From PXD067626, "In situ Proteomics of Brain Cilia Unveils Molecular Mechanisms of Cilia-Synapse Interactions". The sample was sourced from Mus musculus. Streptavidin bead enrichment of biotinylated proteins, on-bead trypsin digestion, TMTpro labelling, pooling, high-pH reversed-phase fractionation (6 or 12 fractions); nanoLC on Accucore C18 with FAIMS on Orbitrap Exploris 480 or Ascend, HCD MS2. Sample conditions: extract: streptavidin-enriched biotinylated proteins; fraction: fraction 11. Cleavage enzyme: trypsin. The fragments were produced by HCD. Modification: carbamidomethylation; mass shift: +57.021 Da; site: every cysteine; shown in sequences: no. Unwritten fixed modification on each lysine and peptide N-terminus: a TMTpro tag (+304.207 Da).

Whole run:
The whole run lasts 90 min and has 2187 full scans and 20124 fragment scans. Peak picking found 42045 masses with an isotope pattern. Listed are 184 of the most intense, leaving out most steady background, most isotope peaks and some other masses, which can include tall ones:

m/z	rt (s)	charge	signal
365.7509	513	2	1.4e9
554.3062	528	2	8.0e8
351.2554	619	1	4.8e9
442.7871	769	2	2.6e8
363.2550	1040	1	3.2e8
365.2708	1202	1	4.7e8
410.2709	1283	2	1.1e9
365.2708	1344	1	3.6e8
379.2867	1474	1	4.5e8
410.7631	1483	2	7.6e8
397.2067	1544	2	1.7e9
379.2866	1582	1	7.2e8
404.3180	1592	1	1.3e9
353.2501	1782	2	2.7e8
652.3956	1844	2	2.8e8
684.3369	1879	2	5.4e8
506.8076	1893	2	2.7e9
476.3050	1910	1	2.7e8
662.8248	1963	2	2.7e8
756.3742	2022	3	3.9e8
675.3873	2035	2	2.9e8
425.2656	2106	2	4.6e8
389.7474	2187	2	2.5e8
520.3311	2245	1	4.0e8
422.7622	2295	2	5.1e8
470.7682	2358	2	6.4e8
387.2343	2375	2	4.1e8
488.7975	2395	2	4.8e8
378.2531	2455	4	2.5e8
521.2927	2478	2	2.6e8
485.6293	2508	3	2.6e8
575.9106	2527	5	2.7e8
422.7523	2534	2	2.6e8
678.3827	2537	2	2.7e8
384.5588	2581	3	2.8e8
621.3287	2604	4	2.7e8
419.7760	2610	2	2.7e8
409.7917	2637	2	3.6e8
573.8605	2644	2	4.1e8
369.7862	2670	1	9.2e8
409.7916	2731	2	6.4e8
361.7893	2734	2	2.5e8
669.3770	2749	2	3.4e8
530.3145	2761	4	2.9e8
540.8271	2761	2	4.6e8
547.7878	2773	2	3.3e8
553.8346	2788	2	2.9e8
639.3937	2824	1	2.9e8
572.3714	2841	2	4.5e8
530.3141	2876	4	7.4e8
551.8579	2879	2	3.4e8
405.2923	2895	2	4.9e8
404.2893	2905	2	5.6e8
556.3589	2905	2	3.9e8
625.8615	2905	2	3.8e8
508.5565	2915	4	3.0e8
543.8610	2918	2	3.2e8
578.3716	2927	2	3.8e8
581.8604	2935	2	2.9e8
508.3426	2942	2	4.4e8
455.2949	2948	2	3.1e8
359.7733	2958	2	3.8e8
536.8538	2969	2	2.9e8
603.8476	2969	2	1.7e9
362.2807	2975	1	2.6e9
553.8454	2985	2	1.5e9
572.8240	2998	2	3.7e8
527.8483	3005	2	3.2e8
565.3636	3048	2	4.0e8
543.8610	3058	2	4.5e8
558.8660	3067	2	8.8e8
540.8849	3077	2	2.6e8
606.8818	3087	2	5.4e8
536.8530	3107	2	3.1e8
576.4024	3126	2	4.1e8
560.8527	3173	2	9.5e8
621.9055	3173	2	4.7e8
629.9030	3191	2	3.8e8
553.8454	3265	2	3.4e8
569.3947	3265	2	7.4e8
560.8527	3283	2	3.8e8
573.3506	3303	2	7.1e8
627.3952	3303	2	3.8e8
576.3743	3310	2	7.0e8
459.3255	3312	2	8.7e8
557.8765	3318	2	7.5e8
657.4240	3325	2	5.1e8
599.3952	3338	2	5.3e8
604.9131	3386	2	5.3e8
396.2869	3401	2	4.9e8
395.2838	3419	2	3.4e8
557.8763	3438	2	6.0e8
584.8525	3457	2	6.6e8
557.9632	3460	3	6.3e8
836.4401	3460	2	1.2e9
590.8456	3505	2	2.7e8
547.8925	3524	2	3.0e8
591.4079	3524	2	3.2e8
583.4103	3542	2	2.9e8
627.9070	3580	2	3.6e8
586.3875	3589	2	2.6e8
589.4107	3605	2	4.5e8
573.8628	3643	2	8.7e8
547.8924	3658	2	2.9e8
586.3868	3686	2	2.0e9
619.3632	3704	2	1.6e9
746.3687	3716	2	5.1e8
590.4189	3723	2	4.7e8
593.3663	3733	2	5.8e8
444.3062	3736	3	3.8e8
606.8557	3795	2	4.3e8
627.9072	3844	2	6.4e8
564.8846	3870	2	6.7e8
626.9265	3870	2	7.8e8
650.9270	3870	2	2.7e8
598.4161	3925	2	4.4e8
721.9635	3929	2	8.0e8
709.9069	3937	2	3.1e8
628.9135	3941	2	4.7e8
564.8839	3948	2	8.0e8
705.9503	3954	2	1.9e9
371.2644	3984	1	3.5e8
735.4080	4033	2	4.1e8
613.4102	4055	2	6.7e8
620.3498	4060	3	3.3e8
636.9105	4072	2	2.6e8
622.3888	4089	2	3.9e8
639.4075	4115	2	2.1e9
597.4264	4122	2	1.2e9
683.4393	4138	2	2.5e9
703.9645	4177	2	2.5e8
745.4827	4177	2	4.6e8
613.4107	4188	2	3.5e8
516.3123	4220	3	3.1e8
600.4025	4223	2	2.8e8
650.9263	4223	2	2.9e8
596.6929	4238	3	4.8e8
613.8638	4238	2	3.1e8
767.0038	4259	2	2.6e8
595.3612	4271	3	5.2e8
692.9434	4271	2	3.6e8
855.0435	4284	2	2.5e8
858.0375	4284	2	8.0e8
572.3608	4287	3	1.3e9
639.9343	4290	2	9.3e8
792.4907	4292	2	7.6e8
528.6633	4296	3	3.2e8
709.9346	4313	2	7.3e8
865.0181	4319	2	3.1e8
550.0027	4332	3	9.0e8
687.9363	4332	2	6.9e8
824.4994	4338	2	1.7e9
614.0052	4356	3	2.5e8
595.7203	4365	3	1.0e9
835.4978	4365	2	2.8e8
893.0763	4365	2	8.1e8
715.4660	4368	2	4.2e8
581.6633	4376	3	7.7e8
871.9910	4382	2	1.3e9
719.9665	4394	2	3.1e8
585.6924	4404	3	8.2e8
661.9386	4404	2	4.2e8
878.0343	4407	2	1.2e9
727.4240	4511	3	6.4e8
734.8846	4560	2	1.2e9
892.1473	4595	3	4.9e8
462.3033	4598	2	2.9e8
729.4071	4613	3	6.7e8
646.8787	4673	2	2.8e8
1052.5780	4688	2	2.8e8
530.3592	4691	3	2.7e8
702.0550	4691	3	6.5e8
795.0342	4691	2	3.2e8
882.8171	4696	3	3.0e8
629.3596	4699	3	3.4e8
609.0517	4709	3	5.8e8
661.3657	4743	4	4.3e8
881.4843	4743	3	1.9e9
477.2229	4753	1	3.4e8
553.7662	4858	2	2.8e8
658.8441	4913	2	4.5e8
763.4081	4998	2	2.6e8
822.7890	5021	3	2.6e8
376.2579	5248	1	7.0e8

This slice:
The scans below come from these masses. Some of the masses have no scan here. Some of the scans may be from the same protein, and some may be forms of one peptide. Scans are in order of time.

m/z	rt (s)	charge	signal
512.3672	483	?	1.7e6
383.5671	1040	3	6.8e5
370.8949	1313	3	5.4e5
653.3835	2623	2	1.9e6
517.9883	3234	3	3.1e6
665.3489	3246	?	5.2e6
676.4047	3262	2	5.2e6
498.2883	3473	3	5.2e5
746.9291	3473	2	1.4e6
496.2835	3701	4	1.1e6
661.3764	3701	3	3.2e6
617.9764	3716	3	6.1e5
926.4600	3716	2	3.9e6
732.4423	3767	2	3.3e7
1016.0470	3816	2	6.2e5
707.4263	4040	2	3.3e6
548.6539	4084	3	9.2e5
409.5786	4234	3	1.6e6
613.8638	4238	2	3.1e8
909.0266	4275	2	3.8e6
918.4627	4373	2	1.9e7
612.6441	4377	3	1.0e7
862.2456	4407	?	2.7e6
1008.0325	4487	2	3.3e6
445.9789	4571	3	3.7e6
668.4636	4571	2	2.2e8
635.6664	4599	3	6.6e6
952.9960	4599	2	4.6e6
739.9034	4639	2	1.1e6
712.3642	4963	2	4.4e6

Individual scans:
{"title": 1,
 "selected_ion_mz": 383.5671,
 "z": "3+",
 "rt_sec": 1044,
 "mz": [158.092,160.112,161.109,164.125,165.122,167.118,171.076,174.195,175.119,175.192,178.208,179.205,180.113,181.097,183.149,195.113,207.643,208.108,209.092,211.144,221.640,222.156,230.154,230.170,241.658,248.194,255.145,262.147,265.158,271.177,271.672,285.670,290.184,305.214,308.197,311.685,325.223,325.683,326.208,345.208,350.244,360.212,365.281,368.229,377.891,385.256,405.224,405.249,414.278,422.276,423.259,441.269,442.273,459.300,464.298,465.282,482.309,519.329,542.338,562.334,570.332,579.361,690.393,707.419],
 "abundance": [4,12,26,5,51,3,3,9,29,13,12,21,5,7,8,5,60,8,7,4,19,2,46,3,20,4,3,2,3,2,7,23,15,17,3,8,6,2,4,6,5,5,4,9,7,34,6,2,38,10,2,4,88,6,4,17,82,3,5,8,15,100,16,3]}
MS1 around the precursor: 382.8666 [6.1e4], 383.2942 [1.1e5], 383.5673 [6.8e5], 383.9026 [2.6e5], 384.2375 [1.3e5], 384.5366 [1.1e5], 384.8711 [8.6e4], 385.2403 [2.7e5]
Explained peaks: 175.12 y1 +R | 385.26 y3 +PI | 482.31 y4 +P | 241.66 y4++ | 579.36 y5 +P | 290.18 y5++ | 707.42 y6 +Q | 442.27 b1 +H | 221.64 b1++ | 570.33 b2 +Q | 285.67 b2++ | 158.09 y1-NH3 | 271.18 y2-NH3 | 368.23 y3-NH3 | 464.30 y4-H2O | 465.28 y4-NH3 | 562.33 y5-NH3 | 690.39 y6-NH3 | 325.68 b3-NH3++ | 414.28 a1 | 542.34 a2 | 377.89 precursor-NH3+++ | 167.12 internal PP-CO | 183.15 internal PI-CO | 195.11 internal PP | 211.14 internal PI | 308.20 internal PPI | 405.25 internal PPPI | 305.21 tag ion
Matches:
- HQPPPIR 98%
From: Dihydropyrimidinase-related protein 1 (Crmp1, P97427)

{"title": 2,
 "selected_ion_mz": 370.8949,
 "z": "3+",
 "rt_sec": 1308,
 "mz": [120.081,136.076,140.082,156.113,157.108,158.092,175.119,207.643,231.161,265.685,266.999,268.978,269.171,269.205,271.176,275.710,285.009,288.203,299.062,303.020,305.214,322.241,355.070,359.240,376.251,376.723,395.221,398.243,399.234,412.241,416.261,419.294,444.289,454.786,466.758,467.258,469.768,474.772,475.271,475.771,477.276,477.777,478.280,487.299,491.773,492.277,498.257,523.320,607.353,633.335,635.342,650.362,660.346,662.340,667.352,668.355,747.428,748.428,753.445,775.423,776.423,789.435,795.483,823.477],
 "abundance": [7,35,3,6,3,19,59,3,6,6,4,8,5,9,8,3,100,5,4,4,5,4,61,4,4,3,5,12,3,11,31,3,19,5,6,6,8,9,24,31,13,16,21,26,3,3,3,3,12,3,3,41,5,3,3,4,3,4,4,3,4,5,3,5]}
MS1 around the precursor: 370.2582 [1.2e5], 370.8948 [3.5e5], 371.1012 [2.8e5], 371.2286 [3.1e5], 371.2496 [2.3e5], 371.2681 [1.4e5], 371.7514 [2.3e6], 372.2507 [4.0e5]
Explained peaks: 175.12 y1 +R | 288.20 y2 +L | 359.24 y3 +A | 416.26 y4 +G | 487.30 y5 +A | 650.36 y6 +Y | 231.16 b1++ +R | 376.72 b4++ +YAG | 823.48 b5 +A | 412.24 b5++ | 157.11 y1-H2O | 158.09 y1-NH3 | 271.18 y2-NH3 | 399.23 y4-NH3 | 633.34 y6-NH3 | 607.35 b2-NH3 | 795.48 a5 | 136.08 imm(Y) | 305.21 tag ion
Matches:
- RYAGALR 99%
From: Ubiquitin carboxyl-terminal hydrolase 14 (Usp14, Q9JMA1)

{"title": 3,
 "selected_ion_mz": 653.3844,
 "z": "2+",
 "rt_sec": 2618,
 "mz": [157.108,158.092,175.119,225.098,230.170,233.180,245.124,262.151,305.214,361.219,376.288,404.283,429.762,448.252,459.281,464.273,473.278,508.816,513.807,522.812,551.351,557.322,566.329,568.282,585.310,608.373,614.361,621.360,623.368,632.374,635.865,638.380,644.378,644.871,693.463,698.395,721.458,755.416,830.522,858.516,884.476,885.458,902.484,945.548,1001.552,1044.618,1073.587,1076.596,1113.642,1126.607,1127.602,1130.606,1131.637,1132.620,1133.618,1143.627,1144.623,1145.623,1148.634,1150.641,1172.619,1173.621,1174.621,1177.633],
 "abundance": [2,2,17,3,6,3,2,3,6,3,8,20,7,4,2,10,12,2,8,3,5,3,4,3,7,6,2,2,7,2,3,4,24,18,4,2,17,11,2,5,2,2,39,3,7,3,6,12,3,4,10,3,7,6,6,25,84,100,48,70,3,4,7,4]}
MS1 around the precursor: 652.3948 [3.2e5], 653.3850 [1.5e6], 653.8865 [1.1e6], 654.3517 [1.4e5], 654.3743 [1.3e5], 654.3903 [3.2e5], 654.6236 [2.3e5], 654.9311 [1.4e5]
Explained peaks: 175.12 y1 +R | 262.15 y2 +S | 361.22 y3 +V | 448.25 y4 +S | 585.31 y5 +H | 698.40 y6 +L | 755.42 y7 +G | 902.48 y8 +F | 404.28 b1 +V | 551.35 b2 +F | 608.37 b3 +G | 721.46 b4 +L | 858.52 b5 +H | 429.76 b5++ | 945.55 b6 +S | 473.28 b6++ | 1044.62 b7 +V | 522.81 b7++ | 566.33 b8++ +S | 157.11 y1-H2O | 158.09 y1-NH3 | 245.12 y2-NH3 | 568.28 y5-NH3 | 884.48 y8-H2O | 885.46 y8-NH3 | 464.27 b6-H2O++ | 513.81 b7-H2O++ | 1113.64 b8-H2O | 557.32 b8-H2O++ | 376.29 a1 | 693.46 a4 | 830.52 a5 | 644.38 precursor-H2O++ | 644.87 precursor-NH3++ | 305.21 tag ion
Matches:
- VFGLHSVSR 99%
From: Dihydropyrimidinase-related protein 1 (Crmp1, P97427)

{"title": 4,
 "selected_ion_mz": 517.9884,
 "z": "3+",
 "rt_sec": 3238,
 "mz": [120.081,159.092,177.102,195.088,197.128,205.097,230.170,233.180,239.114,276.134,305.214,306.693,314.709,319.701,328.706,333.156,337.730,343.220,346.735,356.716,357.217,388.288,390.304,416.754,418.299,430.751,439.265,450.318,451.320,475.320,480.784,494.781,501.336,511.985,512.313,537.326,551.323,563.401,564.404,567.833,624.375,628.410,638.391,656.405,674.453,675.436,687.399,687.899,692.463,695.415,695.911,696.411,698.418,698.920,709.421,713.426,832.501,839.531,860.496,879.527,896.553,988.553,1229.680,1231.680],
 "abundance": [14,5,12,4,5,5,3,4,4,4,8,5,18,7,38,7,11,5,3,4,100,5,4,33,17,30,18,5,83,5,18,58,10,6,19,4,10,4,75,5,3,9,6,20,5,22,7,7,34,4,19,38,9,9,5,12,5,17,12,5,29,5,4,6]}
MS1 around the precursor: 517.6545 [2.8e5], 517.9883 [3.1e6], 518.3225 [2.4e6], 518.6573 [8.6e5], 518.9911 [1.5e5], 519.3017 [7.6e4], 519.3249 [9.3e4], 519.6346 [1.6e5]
Explained peaks: 451.32 y1 +K | 564.40 y2 +L | 692.46 y3 +Q | 346.74 y3++ | 839.53 y4 +F | 896.55 y5 +G | 567.83 y7++ +TH | 418.30 b1 +I | 656.41 b3 +TH | 328.71 b3++ | 713.43 b4 +G | 357.22 b4++ | 860.50 b5 +F | 430.75 b5++ | 988.55 b6 +Q | 494.78 b6++ | 551.32 b7++ +L | 674.45 y3-H2O | 675.44 y3-NH3 | 879.53 y5-NH3 | 501.34 b2-H2O | 638.39 b3-H2O | 319.70 b3-H2O++ | 695.42 b4-H2O | 390.30 a1 | 628.41 a3 | 832.50 a5 | 511.99 precursor-H2O+++ | 512.31 precursor-NH3+++ | 177.10 internal GF-CO | 195.09 internal HG | 205.10 internal GF | 239.11 internal TH | 276.13 internal FQ | 333.16 internal GFQ | 120.08 imm(F) | 305.21 tag ion
Matches:
- ITHGFQLK 99%
From: CCR4-NOT transcription complex subunit 6-like (Cnot6l, Q8VEG6)

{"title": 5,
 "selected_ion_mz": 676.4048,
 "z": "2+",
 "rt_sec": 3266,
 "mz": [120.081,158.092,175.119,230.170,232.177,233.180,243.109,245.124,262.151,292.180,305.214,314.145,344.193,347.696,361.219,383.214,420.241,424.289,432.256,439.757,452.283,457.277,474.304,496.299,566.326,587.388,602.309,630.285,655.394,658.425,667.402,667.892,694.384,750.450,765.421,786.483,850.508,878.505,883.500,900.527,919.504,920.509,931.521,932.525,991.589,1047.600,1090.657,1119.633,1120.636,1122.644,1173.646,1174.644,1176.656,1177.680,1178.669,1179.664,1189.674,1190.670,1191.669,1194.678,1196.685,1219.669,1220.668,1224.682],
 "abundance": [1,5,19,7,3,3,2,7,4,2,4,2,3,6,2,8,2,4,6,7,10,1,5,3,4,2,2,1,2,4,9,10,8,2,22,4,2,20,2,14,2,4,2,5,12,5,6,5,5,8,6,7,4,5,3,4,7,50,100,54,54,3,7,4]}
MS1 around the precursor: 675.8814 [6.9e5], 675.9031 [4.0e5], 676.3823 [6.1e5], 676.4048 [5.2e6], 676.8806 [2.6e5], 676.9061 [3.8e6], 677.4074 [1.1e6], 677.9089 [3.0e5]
Explained peaks: 175.12 y1 +R | 262.15 y2 +S | 361.22 y3 +V | 474.30 y4 +L | 587.39 y5 +I | 658.43 y6 +A | 786.48 y7 +Q | 900.53 y8 +N | 452.28 b1 +F | 566.33 b2 +N | 694.38 b3 +Q | 765.42 b4 +A | 878.51 b5 +I | 991.59 b6 +L | 1090.66 b7 +V | 1177.68 b8 +S | 158.09 y1-NH3 | 245.12 y2-NH3 | 344.19 y3-NH3 | 457.28 y4-NH3 | 883.50 y8-NH3 | 424.29 a1 | 850.51 a5 | 667.40 precursor-H2O++ | 667.89 precursor-NH3++ | 314.15 internal NQA | 120.08 imm(F) | 305.21 tag ion
Matches:
- FNQAILVSR 99%
From: Lysophospholipid acyltransferase LPCAT4 (Lpcat4, Q6NVG1)

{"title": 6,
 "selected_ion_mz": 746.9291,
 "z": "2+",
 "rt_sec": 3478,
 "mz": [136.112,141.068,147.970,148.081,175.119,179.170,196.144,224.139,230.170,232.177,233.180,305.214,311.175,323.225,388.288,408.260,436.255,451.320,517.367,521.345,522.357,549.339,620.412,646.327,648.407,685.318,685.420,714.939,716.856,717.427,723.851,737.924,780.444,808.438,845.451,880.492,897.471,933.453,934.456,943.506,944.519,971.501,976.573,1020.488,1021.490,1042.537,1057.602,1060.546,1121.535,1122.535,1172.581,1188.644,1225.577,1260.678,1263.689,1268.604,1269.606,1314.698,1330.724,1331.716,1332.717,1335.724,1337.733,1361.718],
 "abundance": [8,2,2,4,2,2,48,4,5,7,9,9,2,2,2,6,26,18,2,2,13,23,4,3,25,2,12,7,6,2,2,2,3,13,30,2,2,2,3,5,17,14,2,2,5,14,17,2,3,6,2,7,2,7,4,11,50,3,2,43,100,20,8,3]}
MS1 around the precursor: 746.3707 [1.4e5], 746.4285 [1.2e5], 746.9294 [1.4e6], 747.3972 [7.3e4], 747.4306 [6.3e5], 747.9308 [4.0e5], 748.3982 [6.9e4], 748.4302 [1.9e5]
Explained peaks: 451.32 y1 +K | 522.36 y2 +A | 685.42 y3 +Y | 845.45 y4 +C | 944.52 y5 +V | 1057.60 y6 +L | 436.26 b1 +M | 549.34 b2 +L | 648.41 b3 +V | 808.44 b4 +C | 971.50 b5 +Y | 1042.54 b6 +A | 408.26 a1 | 521.35 a2 | 620.41 a3 | 780.44 a4 | 943.51 a5 | 737.92 precursor-H2O++ | 305.21 tag ion
Matches:
- MLVCYAK 99%
From: Importin-5 (Ipo5, Q8BKC5)

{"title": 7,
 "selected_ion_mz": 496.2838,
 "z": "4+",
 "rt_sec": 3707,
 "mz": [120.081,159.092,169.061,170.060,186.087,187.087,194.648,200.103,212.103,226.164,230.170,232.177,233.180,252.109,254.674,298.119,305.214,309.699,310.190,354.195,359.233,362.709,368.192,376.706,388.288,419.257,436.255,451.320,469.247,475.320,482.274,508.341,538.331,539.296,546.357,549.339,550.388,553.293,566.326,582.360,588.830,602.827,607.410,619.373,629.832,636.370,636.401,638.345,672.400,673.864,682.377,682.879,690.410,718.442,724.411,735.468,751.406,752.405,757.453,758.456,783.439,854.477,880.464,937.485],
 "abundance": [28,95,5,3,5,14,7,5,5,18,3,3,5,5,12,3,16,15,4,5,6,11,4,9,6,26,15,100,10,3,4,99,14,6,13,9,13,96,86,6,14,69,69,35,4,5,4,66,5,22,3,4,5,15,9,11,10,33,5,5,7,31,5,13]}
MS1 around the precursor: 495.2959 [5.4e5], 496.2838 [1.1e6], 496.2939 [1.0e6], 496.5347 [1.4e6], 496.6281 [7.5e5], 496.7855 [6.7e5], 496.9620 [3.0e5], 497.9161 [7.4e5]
Explained peaks: 451.32 y1 +K | 226.16 y1++ | 508.34 y2 +G | 254.67 y2++ | 636.40 y3 +Q | 436.26 b1 +M | 549.34 b2 +I | 636.37 b3 +S | 783.44 b4 +F | 854.48 b5 +A | 553.29 b7++ +HN | 602.83 b8++ +V | 638.35 b9++ +A | 673.86 b10++ +A | 619.37 y3-NH3 | 310.19 y3-NH3++ | 690.41 y4-NH3 | 629.83 b9-NH3++ | 186.09 internal QG | 200.10 internal AQ | 252.11 internal HN | 120.08 imm(F) | 305.21 tag ion
Matches:
- MISFAHNVAAQGK 99%
From: Rab GDP dissociation inhibitor beta (Gdi2, Q61598)

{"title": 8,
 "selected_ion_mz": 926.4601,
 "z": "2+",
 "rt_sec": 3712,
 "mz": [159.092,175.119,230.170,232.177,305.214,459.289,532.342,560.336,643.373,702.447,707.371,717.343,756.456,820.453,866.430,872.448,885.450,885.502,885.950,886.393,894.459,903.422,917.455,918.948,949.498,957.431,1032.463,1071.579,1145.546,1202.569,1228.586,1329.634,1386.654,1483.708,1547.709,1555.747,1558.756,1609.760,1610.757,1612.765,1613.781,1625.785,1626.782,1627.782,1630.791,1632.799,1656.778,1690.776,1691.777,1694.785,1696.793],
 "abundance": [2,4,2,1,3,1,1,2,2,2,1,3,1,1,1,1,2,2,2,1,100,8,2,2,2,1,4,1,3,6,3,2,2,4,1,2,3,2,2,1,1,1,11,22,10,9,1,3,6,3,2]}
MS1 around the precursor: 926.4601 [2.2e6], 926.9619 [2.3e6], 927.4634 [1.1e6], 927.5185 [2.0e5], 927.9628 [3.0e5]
Explained peaks: 175.12 y1 +R | 717.34 y6 | 903.42 y7 +W | 1032.46 y8 +E | 1145.55 y9 +I | 459.29 b2 +PG | 560.34 b3 +T | 707.37 b4 +M(+15.99) | 820.45 b5 +I | 949.50 b6 +E | 886.39 y7-NH3 | 1228.59 y10-CH4SO | 1329.63 y11-CH4SO | 1386.65 y12-CH4SO | 643.37 b4-CH4SO | 756.46 b5-CH4SO | 885.50 b6-CH4SO | 1071.58 b7-CH4SO | 532.34 a3 | 894.46 precursor-CH4SO++ | 917.46 precursor-H2O++ | 159.09 imm(W) | 305.21 tag ion
Matches:
- PGTM(+15.99)IEWGNNWAR 90%
From: Protein NipSnap homolog 1 (Nipsnap1, O55125)

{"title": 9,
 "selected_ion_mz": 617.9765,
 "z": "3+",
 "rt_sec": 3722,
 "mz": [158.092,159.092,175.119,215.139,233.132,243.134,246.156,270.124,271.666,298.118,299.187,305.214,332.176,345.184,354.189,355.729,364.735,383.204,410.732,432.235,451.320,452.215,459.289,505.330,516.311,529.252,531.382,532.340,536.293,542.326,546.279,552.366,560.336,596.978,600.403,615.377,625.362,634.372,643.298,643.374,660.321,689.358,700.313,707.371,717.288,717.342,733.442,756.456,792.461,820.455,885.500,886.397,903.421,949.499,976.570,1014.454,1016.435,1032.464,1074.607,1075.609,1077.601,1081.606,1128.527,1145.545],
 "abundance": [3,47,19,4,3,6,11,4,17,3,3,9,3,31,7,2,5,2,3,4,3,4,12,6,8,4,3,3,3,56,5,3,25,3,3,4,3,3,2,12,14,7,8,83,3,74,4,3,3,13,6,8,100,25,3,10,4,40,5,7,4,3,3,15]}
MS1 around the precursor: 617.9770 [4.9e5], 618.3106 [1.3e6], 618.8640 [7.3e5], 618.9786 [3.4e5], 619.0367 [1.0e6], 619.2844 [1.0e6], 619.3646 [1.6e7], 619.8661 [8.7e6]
Same neutral mass as scan 8, in a different charge state and at about the same time. Shared peaks include scan 8's b4, b5, b6, y1, y6, y7, y8 and y9.
Explained peaks: 175.12 y1 +R | 246.16 y2 +A | 432.24 y3 +W | 546.28 y4 +N | 660.32 y5 +N | 717.34 y6 +G | 903.42 y7 +W | 452.22 y7++ | 1032.46 y8 +E | 1145.55 y9 +I | 459.29 b2 +PG | 560.34 b3 +T | 707.37 b4 +M(+15.99) | 820.46 b5 +I | 949.50 b6 +E | 158.09 y1-NH3 | 529.25 y4-NH3 | 643.30 y5-NH3 | 700.31 y6-NH3 | 886.40 y7-NH3 | 1014.45 y8-H2O | 1128.53 y9-NH3 | 542.33 b3-H2O | 643.37 b4-CH4SO | 689.36 b4-H2O | 756.46 b5-CH4SO | 885.50 b6-CH4SO | 532.34 a3 | 792.46 a5 | 215.14 internal IE-CO | 243.13 internal IE | 159.09 imm(W) | 305.21 tag ion
Matches:
- PGTM(+15.99)IEWGNNWAR 98%
From: Protein NipSnap homolog 1 (Nipsnap1, O55125)

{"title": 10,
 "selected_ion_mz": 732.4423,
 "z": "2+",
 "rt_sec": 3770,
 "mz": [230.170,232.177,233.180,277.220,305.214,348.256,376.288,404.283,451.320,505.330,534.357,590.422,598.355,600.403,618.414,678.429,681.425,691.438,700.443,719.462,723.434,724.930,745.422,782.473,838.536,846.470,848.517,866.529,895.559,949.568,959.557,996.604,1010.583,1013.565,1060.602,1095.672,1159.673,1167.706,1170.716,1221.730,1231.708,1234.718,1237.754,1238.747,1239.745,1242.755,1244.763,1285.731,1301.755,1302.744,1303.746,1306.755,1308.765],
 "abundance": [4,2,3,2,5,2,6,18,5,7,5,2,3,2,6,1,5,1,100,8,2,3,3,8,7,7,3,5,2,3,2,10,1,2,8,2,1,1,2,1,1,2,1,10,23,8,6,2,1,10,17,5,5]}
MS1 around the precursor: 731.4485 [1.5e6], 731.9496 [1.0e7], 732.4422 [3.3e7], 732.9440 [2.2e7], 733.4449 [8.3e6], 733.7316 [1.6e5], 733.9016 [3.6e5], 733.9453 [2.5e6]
Explained peaks: 451.32 y1 +K | 598.36 y2 +M(+15.99) | 745.42 y3 +F | 846.47 y4 +T | 959.56 y5 +I | 1060.60 y6 +T | 404.28 b1 +V | 505.33 b2 +T | 618.41 b3 +I | 719.46 b4 +T | 866.53 b5 +F | 1013.57 b6 +M(+15.99) | 534.36 y2-CH4SO | 681.43 y3-CH4SO | 782.47 y4-CH4SO | 895.56 y5-CH4SO | 996.60 y6-CH4SO | 600.40 b3-H2O | 848.52 b5-H2O | 949.57 b6-CH4SO | 376.29 a1 | 590.42 a3 | 838.54 a5 | 700.44 precursor-CH4SO++ | 723.43 precursor-H2O++ | 305.21 tag ion
Matches:
- VTITFM(+15.99)K 99%
From: Serine/threonine-protein phosphatase 5 (Ppp5c, Q60676)

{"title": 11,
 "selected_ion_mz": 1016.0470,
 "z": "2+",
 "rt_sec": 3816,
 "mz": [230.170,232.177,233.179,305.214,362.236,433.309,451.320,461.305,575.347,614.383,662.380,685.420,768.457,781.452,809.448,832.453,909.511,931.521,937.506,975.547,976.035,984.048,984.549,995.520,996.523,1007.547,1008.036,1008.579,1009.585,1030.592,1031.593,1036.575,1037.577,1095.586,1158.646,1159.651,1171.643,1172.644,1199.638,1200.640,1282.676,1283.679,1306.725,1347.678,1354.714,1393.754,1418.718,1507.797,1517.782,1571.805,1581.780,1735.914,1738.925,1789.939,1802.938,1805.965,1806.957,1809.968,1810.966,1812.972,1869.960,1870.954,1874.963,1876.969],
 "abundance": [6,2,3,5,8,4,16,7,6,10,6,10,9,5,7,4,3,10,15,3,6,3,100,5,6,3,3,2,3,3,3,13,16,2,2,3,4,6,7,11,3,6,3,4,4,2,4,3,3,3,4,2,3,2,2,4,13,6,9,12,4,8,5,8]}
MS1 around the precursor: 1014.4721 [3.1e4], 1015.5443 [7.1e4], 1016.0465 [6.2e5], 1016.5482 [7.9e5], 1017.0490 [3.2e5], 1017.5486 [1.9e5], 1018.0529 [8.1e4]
Explained peaks: 451.32 y1 +K | 614.38 y2 +Y | 685.42 y3 +A | 832.45 y4 +M(+15.99) | 995.52 y5 +Y | 362.24 b1 +G | 461.31 b2 +V | 575.35 b3 +N | 662.38 b4 +S | 809.45 b5 +F | 937.51 b6 +Q | 1036.58 b7 +V | 1199.64 b8 +Y | 768.46 y4-CH4SO | 931.52 y5-CH4SO | 1030.59 y6-CH4SO | 1158.65 y7-CH4SO | 1282.68 b9-CH4SO | 433.31 a2 | 781.45 a5 | 909.51 a6 | 1008.58 a7 | 1171.64 a8 | 984.05 precursor-CH4SO++ | 305.21 tag ion | 996.52 y5 13C | 1009.59 a7 13C | 1031.59 y6-CH4SO 13C | 1037.58 b7 13C | 1159.65 y7-CH4SO 13C | 1200.64 b8 13C
Matches:
- GVNSFQVYM(+15.99)AYK 99%
From: Dihydropyrimidinase-related protein 1 (Crmp1, P97427)

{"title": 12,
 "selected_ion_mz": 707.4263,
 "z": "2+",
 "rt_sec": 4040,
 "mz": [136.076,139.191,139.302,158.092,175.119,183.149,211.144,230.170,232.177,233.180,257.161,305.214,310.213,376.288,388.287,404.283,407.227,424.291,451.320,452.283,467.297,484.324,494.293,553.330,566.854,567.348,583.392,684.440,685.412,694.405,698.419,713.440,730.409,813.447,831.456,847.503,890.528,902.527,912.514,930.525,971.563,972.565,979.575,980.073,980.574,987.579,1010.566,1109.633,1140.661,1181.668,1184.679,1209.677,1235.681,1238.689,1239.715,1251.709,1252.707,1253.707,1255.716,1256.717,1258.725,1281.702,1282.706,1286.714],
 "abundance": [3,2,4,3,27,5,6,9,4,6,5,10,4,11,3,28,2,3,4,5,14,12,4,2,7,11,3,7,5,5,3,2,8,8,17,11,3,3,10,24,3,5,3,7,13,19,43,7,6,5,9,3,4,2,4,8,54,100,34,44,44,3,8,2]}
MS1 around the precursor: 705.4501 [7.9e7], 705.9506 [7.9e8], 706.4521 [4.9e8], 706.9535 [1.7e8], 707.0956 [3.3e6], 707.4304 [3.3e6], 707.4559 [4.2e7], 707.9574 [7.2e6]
Explained peaks: 175.12 y1 +R | 484.32 y4 +PLV | 583.39 y5 +V | 684.44 y6 +T | 847.50 y7 +Y | 1010.57 y8 +Y | 404.28 b1 +V | 567.35 b2 +Y | 730.41 b3 +Y | 831.46 b4 +T | 930.53 b5 +V | 1140.66 b7 +PL | 158.09 y1-NH3 | 257.16 y2-NH3 | 467.30 y4-NH3 | 813.45 b4-H2O | 912.51 b5-H2O | 376.29 a1 | 902.53 a5 | 698.42 precursor-H2O++ | 310.21 internal VPL | 136.08 imm(Y) | 305.21 tag ion
Matches:
- VYYTVPLVR 99%
From: Protein NipSnap homolog 1 (Nipsnap1, O55125)

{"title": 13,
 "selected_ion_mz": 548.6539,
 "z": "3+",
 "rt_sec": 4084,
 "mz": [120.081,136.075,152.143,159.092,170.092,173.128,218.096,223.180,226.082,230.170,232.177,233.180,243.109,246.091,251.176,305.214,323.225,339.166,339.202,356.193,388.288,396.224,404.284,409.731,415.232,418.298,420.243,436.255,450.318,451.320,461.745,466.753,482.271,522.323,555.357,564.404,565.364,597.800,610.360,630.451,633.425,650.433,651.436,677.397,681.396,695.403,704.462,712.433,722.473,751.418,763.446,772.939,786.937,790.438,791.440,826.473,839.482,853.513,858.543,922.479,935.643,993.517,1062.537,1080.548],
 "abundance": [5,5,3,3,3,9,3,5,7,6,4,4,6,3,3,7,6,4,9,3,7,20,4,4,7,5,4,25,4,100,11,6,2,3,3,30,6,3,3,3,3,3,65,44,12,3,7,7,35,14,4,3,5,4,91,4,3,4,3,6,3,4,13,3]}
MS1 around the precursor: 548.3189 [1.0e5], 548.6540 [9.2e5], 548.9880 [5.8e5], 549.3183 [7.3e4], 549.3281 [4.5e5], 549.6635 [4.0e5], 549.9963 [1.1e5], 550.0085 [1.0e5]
Explained peaks: 451.32 y1 +K | 564.40 y2 +I | 651.44 y3 +S | 722.47 y4 +A | 853.51 y5 +M | 436.26 b1 +M | 677.40 b3 +LQ | 791.44 b4 +N | 922.48 b5 +M | 993.52 b6 +A | 1080.55 b7 +S | 633.43 y3-H2O | 704.46 y4-H2O | 1062.54 b7-H2O | 763.45 a4 | 218.10 internal NM-CO | 243.11 internal QN | 246.09 internal NM | 356.19 internal LQN | 305.21 tag ion
Matches:
- MLQNMASIK 99%
From: Probable arginine--tRNA ligase, mitochondrial (Rars2, Q3U186)

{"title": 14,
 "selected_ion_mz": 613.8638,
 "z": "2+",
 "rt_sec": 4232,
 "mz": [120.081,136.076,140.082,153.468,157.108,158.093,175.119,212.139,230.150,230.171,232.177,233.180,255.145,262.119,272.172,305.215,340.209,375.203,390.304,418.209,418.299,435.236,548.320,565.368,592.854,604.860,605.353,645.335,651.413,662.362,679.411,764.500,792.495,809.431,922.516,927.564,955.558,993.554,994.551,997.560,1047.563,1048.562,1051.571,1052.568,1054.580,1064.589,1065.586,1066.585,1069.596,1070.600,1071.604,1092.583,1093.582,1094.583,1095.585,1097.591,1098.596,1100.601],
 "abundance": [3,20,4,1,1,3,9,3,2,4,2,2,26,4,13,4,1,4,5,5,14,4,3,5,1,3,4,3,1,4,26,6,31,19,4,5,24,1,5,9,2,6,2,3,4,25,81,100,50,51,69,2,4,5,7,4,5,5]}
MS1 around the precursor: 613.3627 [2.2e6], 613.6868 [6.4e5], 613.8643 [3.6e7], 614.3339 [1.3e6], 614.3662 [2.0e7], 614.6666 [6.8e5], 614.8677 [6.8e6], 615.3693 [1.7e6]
Explained peaks: 175.12 y1 +R | 272.17 y2 +P | 435.24 y3 +Y | 548.32 y4 +L | 662.36 y5 +N | 809.43 y6 +F | 418.30 b1 +I | 565.37 b2 +F | 679.41 b3 +N | 792.50 b4 +L | 955.56 b5 +Y | 157.11 y1-H2O | 158.09 y1-NH3 | 255.15 y2-NH3 | 418.21 y3-NH3 | 645.34 y5-NH3 | 390.30 a1 | 651.41 a3 | 764.50 a4 | 927.56 a5 | 604.86 precursor-H2O++ | 605.35 precursor-NH3++ | 375.20 internal FNL | 120.08 imm(F) | 136.08 imm(Y) | 305.22 tag ion
Matches:
- IFNLYPR 99%
From: Dihydropyrimidinase-related protein 1 (Crmp1, P97427) (or a close relative)

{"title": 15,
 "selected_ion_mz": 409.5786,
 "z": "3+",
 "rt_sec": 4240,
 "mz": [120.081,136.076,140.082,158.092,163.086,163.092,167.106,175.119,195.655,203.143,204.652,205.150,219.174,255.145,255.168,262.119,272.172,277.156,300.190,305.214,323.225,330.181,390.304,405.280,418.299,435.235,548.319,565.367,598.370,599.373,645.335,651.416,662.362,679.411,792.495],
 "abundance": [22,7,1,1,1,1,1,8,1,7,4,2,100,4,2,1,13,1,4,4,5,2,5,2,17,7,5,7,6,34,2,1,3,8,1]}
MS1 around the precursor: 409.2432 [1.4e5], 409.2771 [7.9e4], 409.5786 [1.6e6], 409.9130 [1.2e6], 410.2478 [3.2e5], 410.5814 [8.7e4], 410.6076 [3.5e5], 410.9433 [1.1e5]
Same neutral mass as scan 14, at another charge and at about the same time. Recurring here: that scan's b2, b3, b4, y1, y2, y3, y4 and y5.
Explained peaks: 175.12 y1 +R | 272.17 y2 +P | 435.24 y3 +Y | 548.32 y4 +L | 662.36 y5 +N | 418.30 b1 +I | 565.37 b2 +F | 679.41 b3 +N | 792.50 b4 +L | 158.09 y1-NH3 | 255.15 y2-NH3 | 645.34 y5-NH3 | 390.30 a1 | 651.42 a3 | 120.08 imm(F) | 136.08 imm(Y) | 305.21 tag ion
Matches:
- IFNLYPR 99%
From: Dihydropyrimidinase-related protein 1 (Crmp1, P97427) (or a close relative)

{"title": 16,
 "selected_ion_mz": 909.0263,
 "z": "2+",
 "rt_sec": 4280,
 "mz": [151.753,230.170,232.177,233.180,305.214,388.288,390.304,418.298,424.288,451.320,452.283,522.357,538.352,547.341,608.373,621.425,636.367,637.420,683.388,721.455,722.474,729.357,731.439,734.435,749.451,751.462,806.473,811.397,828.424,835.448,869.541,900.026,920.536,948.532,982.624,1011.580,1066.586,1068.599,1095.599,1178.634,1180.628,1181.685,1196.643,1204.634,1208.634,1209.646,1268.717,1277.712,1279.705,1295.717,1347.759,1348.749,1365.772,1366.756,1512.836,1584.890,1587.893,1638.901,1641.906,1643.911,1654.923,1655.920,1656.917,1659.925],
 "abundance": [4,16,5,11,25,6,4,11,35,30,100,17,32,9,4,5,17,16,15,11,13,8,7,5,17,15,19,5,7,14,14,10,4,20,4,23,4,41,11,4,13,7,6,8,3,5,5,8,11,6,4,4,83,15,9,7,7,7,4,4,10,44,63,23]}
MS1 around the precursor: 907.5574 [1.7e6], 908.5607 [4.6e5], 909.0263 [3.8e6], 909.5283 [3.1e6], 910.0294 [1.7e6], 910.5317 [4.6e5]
Explained peaks: 451.32 y1 +K | 538.35 y2 +S | 637.42 y3 +V | 751.46 y4 +N | 1011.58 y6 +PY | 1068.60 y7 +G | 1181.69 y8 +L | 1268.72 y9 +S | 1365.77 y10 +P | 683.39 y10++ | 452.28 b1 +F | 636.37 b3 +PS | 749.45 b4 +L | 806.47 b5 +G | 1066.59 b7 +PY | 1180.63 b8 +N | 1279.71 b9 +V | 734.44 y4-NH3 | 1347.76 y10-H2O | 731.44 b4-H2O | 424.29 a1 | 608.37 a3 | 721.46 a4 | 900.03 precursor-H2O++ | 305.21 tag ion
Matches:
- FPSLGPYNVSK 99%
From: Dehydrogenase/reductase SDR family member 4 (Dhrs4, Q99LB2)

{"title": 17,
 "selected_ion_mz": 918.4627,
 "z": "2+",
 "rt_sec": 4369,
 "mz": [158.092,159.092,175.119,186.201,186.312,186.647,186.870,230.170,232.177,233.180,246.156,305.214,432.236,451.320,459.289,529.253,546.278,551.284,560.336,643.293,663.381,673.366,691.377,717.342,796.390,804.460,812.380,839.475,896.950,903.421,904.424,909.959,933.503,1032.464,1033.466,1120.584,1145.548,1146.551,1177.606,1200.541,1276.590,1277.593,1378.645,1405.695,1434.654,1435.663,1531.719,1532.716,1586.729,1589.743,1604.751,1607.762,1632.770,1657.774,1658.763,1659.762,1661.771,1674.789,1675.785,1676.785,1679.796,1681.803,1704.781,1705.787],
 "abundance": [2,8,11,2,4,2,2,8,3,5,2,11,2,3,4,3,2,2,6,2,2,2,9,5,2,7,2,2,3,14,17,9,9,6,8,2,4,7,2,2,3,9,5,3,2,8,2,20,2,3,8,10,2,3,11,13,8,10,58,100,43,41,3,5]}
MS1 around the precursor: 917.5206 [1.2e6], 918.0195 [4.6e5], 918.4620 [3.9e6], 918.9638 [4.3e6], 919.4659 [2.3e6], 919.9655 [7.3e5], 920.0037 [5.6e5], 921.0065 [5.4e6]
Relative to scan 8, this peptide measures about 15.99 Da lighter. The peaks in common include scan 8's b2, b3, y1, y6, y7, y8 and y9. Moved by the same mass: scan 8's b4 to 691.38, b5 to 804.46, b6 to 933.50.
Explained peaks: 175.12 y1 +R | 246.16 y2 +A | 432.24 y3 +W | 546.28 y4 +N | 717.34 y6 +GN | 903.42 y7 +W | 1032.46 y8 +E | 1145.55 y9 +I | 1276.59 y10 +M | 1434.65 y12 +GT | 459.29 b2 +PG | 560.34 b3 +T | 691.38 b4 +M | 804.46 b5 +I | 933.50 b6 +E | 158.09 y1-NH3 | 529.25 y4-NH3 | 643.29 y5-NH3 | 673.37 b4-H2O | 663.38 a4 | 159.09 imm(W) | 305.21 tag ion
Matches:
- PGTMIEWGNNWAR 99%
From: Protein NipSnap homolog 1 (Nipsnap1, O55125)

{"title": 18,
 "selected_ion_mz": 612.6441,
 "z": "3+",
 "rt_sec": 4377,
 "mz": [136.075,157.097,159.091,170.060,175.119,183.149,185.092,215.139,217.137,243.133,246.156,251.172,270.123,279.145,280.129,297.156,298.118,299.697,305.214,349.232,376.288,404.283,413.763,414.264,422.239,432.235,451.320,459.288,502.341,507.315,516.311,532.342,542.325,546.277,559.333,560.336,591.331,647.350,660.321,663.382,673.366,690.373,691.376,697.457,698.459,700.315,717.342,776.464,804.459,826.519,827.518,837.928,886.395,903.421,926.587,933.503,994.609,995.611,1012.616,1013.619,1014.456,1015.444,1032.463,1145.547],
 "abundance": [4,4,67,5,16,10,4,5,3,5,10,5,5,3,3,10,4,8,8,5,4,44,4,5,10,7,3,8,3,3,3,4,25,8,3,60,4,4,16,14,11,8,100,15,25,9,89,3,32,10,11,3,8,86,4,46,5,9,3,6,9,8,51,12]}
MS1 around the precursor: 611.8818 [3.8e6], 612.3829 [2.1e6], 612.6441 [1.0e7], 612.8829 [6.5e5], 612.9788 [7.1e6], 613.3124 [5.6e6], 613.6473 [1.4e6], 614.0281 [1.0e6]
Same neutral mass as scan 17, at another charge and at about the same time. The peaks in common include scan 17's y1, y2, y3, y4, y6, y7, y8 and y9.
Explained peaks: 175.12 y1 +R | 246.16 y2 +A | 432.24 y3 +W | 546.28 y4 +N | 660.32 y5 +N | 717.34 y6 +G | 903.42 y7 +W | 1032.46 y8 +E | 1145.55 y9 +I | 459.29 b2 +PG | 560.34 b3 +T | 691.38 b4 +M | 804.46 b5 +I | 933.50 b6 +E | 700.32 y6-NH3 | 886.40 y7-NH3 | 1014.46 y8-H2O | 1015.44 y8-NH3 | 542.33 b3-H2O | 673.37 b4-H2O | 532.34 a3 | 663.38 a4 | 776.46 a5 | 215.14 internal IE-CO | 243.13 internal IE | 159.09 imm(W) | 305.21 tag ion
Matches:
- PGTMIEWGNNWAR 99%
From: Protein NipSnap homolog 1 (Nipsnap1, O55125)

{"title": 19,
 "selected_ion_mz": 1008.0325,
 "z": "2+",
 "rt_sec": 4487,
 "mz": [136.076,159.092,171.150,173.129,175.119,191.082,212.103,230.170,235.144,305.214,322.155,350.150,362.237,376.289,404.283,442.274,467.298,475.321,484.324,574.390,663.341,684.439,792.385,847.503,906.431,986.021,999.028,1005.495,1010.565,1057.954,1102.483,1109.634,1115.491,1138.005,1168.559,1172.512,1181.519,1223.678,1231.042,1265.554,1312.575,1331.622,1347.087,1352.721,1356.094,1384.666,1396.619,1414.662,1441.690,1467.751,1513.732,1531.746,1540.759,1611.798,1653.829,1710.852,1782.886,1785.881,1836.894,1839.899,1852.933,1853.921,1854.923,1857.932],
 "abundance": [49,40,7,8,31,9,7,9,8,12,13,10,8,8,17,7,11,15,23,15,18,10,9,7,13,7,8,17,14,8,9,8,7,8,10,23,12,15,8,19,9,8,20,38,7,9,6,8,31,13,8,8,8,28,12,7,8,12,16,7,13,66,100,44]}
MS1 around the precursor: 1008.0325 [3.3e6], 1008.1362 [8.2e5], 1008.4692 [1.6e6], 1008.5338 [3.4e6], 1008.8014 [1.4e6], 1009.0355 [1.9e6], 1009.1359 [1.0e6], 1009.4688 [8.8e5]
Against scan 12, the neutral mass is about 601.21 Da heavier. Shared peaks include scan 12's y1, y4, y6, y7 and y8. Moved by the same mass: scan 12's b1 to 1005.50 (b6 here), b2 to 1168.56 (b7 here), b3 to 1331.62 (b8 here), b5 to 1531.75 (b10 here).
Explained peaks: 175.12 y1 +R | 484.32 y4 +PLV | 684.44 y6 +TV | 847.50 y7 +Y | 1010.57 y8 +Y | 1109.63 y9 +V | 1223.68 y10 +N | 1352.72 y11 +E | 1467.75 y12 +D | 1653.83 y13 +W | 362.24 b1 +G | 663.34 b3 +WD | 792.39 b4 +E | 906.43 b5 +N | 1005.50 b6 +V | 1168.56 b7 +Y | 1331.62 b8 +Y | 1531.75 b10 +TV | 467.30 y4-NH3 | 1414.66 b9-H2O | 1513.73 b10-H2O | 999.03 precursor-H2O++ | 136.08 imm(Y) | 159.09 imm(W) | 305.21 tag ion
Matches:
- GWDENVYYTVPLVR 99%
From: Protein NipSnap homolog 1 (Nipsnap1, O55125)

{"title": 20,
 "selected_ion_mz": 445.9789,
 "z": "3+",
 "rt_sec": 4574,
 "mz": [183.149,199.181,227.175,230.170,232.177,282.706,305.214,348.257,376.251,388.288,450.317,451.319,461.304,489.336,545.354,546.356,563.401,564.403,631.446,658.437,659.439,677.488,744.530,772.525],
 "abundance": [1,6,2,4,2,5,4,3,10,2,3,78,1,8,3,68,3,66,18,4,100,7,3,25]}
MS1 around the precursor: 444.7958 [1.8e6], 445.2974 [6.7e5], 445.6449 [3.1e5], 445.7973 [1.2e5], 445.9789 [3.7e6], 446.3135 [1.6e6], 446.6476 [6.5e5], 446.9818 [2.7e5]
Explained peaks: 451.32 y1 +K | 564.40 y2 +L | 282.71 y2++ | 677.49 y3 +L | 376.25 b1 +A | 546.36 b3 +GI | 659.44 b4 +I | 772.53 b5 +L | 348.26 a1 | 631.45 a4 | 744.53 a5 | 199.18 internal II-CO | 227.18 internal II | 305.21 tag ion
Matches:
- AGIILLK 95%
From: Obg-like ATPase 1 (Ola1, B1AYJ9)

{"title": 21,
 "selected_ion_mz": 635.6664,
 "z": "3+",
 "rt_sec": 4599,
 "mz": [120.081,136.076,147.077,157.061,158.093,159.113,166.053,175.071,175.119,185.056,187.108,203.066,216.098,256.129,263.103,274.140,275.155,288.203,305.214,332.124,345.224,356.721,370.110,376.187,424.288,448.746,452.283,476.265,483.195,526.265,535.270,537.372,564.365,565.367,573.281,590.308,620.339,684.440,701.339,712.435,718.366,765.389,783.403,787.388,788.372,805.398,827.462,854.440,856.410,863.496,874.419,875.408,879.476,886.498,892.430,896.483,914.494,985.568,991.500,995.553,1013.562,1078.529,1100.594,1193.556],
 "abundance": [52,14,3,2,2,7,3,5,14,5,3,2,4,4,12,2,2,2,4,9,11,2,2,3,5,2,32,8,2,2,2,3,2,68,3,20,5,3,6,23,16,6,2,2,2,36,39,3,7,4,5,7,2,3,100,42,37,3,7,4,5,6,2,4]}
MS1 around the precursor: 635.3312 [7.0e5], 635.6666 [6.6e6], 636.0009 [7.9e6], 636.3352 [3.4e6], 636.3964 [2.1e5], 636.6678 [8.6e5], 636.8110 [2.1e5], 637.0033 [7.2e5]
Explained peaks: 175.12 y1 +R | 288.20 y2 +L | 345.22 y3 +G | 476.27 y4 +M | 590.31 y5 +N | 718.37 y6 +Q | 805.40 y7 +S | 892.43 y8 +S | 991.50 y9 +V | 1078.53 y10 +S | 1193.56 y11 +D | 452.28 b1 +F | 565.37 b2 +L | 712.44 b3 +F | 827.46 b4 +D | 914.49 b5 +S | 1013.56 b6 +V | 1100.59 b7 +S | 158.09 y1-NH3 | 573.28 y5-NH3 | 701.34 y6-NH3 | 787.39 y7-H2O | 788.37 y7-NH3 | 874.42 y8-H2O | 875.41 y8-NH3 | 896.48 b5-H2O | 995.55 b6-H2O | 424.29 a1 | 537.37 a2 | 684.44 a3 | 886.50 a5 | 985.57 a6 | 147.08 internal SS-CO | 157.06 internal SS-H2O | 159.11 internal SV-CO | 175.07 internal SS | 185.06 internal DS-H2O | 187.11 internal SV | 203.07 internal DS | 216.10 internal SQ | 256.13 internal SVS-H2O | 263.10 internal FD | 274.14 internal SVS | 376.19 internal LFD | 120.08 imm(F) | 305.21 tag ion
Matches:
- FLFDSVSSQNMGLR 99%
From: Importin-5 (Ipo5, Q8BKC5)

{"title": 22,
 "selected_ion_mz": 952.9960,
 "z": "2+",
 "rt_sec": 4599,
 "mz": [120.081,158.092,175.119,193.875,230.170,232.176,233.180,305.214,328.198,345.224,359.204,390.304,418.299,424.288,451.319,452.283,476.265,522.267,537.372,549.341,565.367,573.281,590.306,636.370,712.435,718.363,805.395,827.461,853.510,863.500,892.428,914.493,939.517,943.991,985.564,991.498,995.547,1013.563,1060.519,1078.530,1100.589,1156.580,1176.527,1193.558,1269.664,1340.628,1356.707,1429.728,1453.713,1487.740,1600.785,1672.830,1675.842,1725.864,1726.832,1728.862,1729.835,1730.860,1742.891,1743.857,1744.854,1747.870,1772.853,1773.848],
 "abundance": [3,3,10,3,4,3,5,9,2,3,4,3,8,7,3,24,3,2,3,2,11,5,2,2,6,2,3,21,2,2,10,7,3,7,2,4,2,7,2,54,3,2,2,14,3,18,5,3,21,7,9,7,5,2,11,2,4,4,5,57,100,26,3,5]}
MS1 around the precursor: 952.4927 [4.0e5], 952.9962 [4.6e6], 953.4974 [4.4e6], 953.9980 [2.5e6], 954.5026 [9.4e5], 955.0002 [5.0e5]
The same neutral mass as scan 21, in a different charge state and at about the same time. Recurring here: scan 21's y4, y5, y6, y7, y8, y9, y10 and y11.
Explained peaks: 175.12 y1 +R | 345.22 y3 +GL | 476.27 y4 +M | 590.31 y5 +N | 718.36 y6 +Q | 805.40 y7 +S | 892.43 y8 +S | 991.50 y9 +V | 1078.53 y10 +S | 1193.56 y11 +D | 1340.63 y12 +F | 1453.71 y13 +L | 452.28 b1 +F | 565.37 b2 +L | 712.44 b3 +F | 827.46 b4 +D | 914.49 b5 +S | 1013.56 b6 +V | 1100.59 b7 +S | 1429.73 b10 +SQN | 1730.86 b13 +MGL | 158.09 y1-NH3 | 328.20 y3-NH3 | 573.28 y5-NH3 | 1060.52 y10-H2O | 1176.53 y11-NH3 | 995.55 b6-H2O | 424.29 a1 | 537.37 a2 | 985.56 a6 | 943.99 precursor-H2O++ | 120.08 imm(F) | 305.21 tag ion
Matches:
- FLFDSVSSQNMGLR 99%
From: Importin-5 (Ipo5, Q8BKC5)

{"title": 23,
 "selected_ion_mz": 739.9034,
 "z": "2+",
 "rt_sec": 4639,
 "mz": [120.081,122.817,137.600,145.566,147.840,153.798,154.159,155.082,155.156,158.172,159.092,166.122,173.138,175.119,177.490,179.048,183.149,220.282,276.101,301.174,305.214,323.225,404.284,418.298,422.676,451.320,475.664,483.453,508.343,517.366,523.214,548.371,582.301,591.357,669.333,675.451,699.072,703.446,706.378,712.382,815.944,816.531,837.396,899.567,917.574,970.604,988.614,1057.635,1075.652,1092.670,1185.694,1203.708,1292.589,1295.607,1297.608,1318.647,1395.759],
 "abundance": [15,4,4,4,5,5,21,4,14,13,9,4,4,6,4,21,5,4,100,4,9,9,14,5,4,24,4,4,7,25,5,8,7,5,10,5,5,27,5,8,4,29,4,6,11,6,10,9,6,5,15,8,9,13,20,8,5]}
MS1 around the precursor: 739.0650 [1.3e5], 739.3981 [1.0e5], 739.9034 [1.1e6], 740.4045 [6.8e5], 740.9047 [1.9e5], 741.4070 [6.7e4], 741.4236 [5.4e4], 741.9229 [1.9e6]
Explained peaks: 179.05 y1 +C | 276.10 y2 +P | 404.28 b1 +V | 517.37 b2 +L | 703.45 b3 +W | 816.53 b4 +L | 917.57 b5 +T | 988.61 b6 +A | 1075.65 b7 +S | 1203.71 b8 +Q | 899.57 b5-H2O | 970.60 b6-H2O | 1057.64 b7-H2O | 1185.69 b8-H2O | 675.45 a3 | 159.09 imm(W) | 305.21 tag ion
Matches:
- VLWLTASQPC 99%
From: Lysophospholipid acyltransferase LPCAT4 (Lpcat4, Q6NVG1)

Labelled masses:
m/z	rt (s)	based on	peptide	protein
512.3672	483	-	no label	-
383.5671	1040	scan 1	HQPPPIR	Crmp1
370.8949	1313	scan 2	RYAGALR	Usp14
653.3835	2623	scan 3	VFGLHSVSR	Crmp1
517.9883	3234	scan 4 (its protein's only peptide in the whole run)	ITHGFQLK	Cnot6l (rests on one peptide)
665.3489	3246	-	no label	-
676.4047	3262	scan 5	FNQAILVSR	Lpcat4
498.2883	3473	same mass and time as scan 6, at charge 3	MLVCYAK	Ipo5
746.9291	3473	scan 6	MLVCYAK	Ipo5
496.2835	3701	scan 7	MISFAHNVAAQGK	Gdi2
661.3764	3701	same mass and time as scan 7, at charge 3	MISFAHNVAAQGK	Gdi2
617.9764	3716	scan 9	PGTM(+15.99)IEWGNNWAR	Nipsnap1
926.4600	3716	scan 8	PGTM(+15.99)IEWGNNWAR	Nipsnap1
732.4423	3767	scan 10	VTITFM(+15.99)K	Ppp5c
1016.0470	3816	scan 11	GVNSFQVYM(+15.99)AYK	Crmp1
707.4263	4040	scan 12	VYYTVPLVR	Nipsnap1
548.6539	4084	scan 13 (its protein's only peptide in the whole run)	MLQNMASIK	Rars2 (rests on one peptide)
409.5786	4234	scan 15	IFNLYPR	Crmp1 (or a close relative)
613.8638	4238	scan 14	IFNLYPR	Crmp1 (or a close relative)
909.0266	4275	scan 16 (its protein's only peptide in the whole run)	FPSLGPYNVSK	Dhrs4 (rests on one peptide)
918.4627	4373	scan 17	PGTMIEWGNNWAR	Nipsnap1
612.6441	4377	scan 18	PGTMIEWGNNWAR	Nipsnap1
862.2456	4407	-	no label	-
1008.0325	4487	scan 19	GWDENVYYTVPLVR	Nipsnap1
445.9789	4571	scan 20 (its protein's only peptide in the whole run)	AGIILLK	Ola1 (rests on one peptide)
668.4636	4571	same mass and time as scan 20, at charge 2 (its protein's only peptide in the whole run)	AGIILLK	Ola1 (rests on one peptide)
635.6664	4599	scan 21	FLFDSVSSQNMGLR	Ipo5
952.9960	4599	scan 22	FLFDSVSSQNMGLR	Ipo5
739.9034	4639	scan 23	VLWLTASQPC	Lpcat4
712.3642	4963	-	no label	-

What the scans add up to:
- Scans 1, 3, 11, 14 and 15: 4 peptides of Dihydropyrimidinase-related protein 1 (Crmp1, P97427). These scans cover residues 160-171, 391-397, 488-496 and 526-532 of its 572 residues. 1 of the peptides could also come from a close relative.
- Scans 5 and 23: 2 peptides of Lysophospholipid acyltransferase LPCAT4 (Lpcat4, Q6NVG1). These scans cover residues 164-172 and 252-261 of its 524 residues.
- Scans 6, 21 and 22: 2 peptides of Importin-5 (Ipo5, Q8BKC5). These scans cover residues 135-148 and 684-690 of its 1097 residues.
- Scans 8, 9, 12, 17, 18 and 19: 3 peptides of Protein NipSnap homolog 1 (Nipsnap1, O55125). These scans cover residues 194-206 and 255-268 of its 284 residues.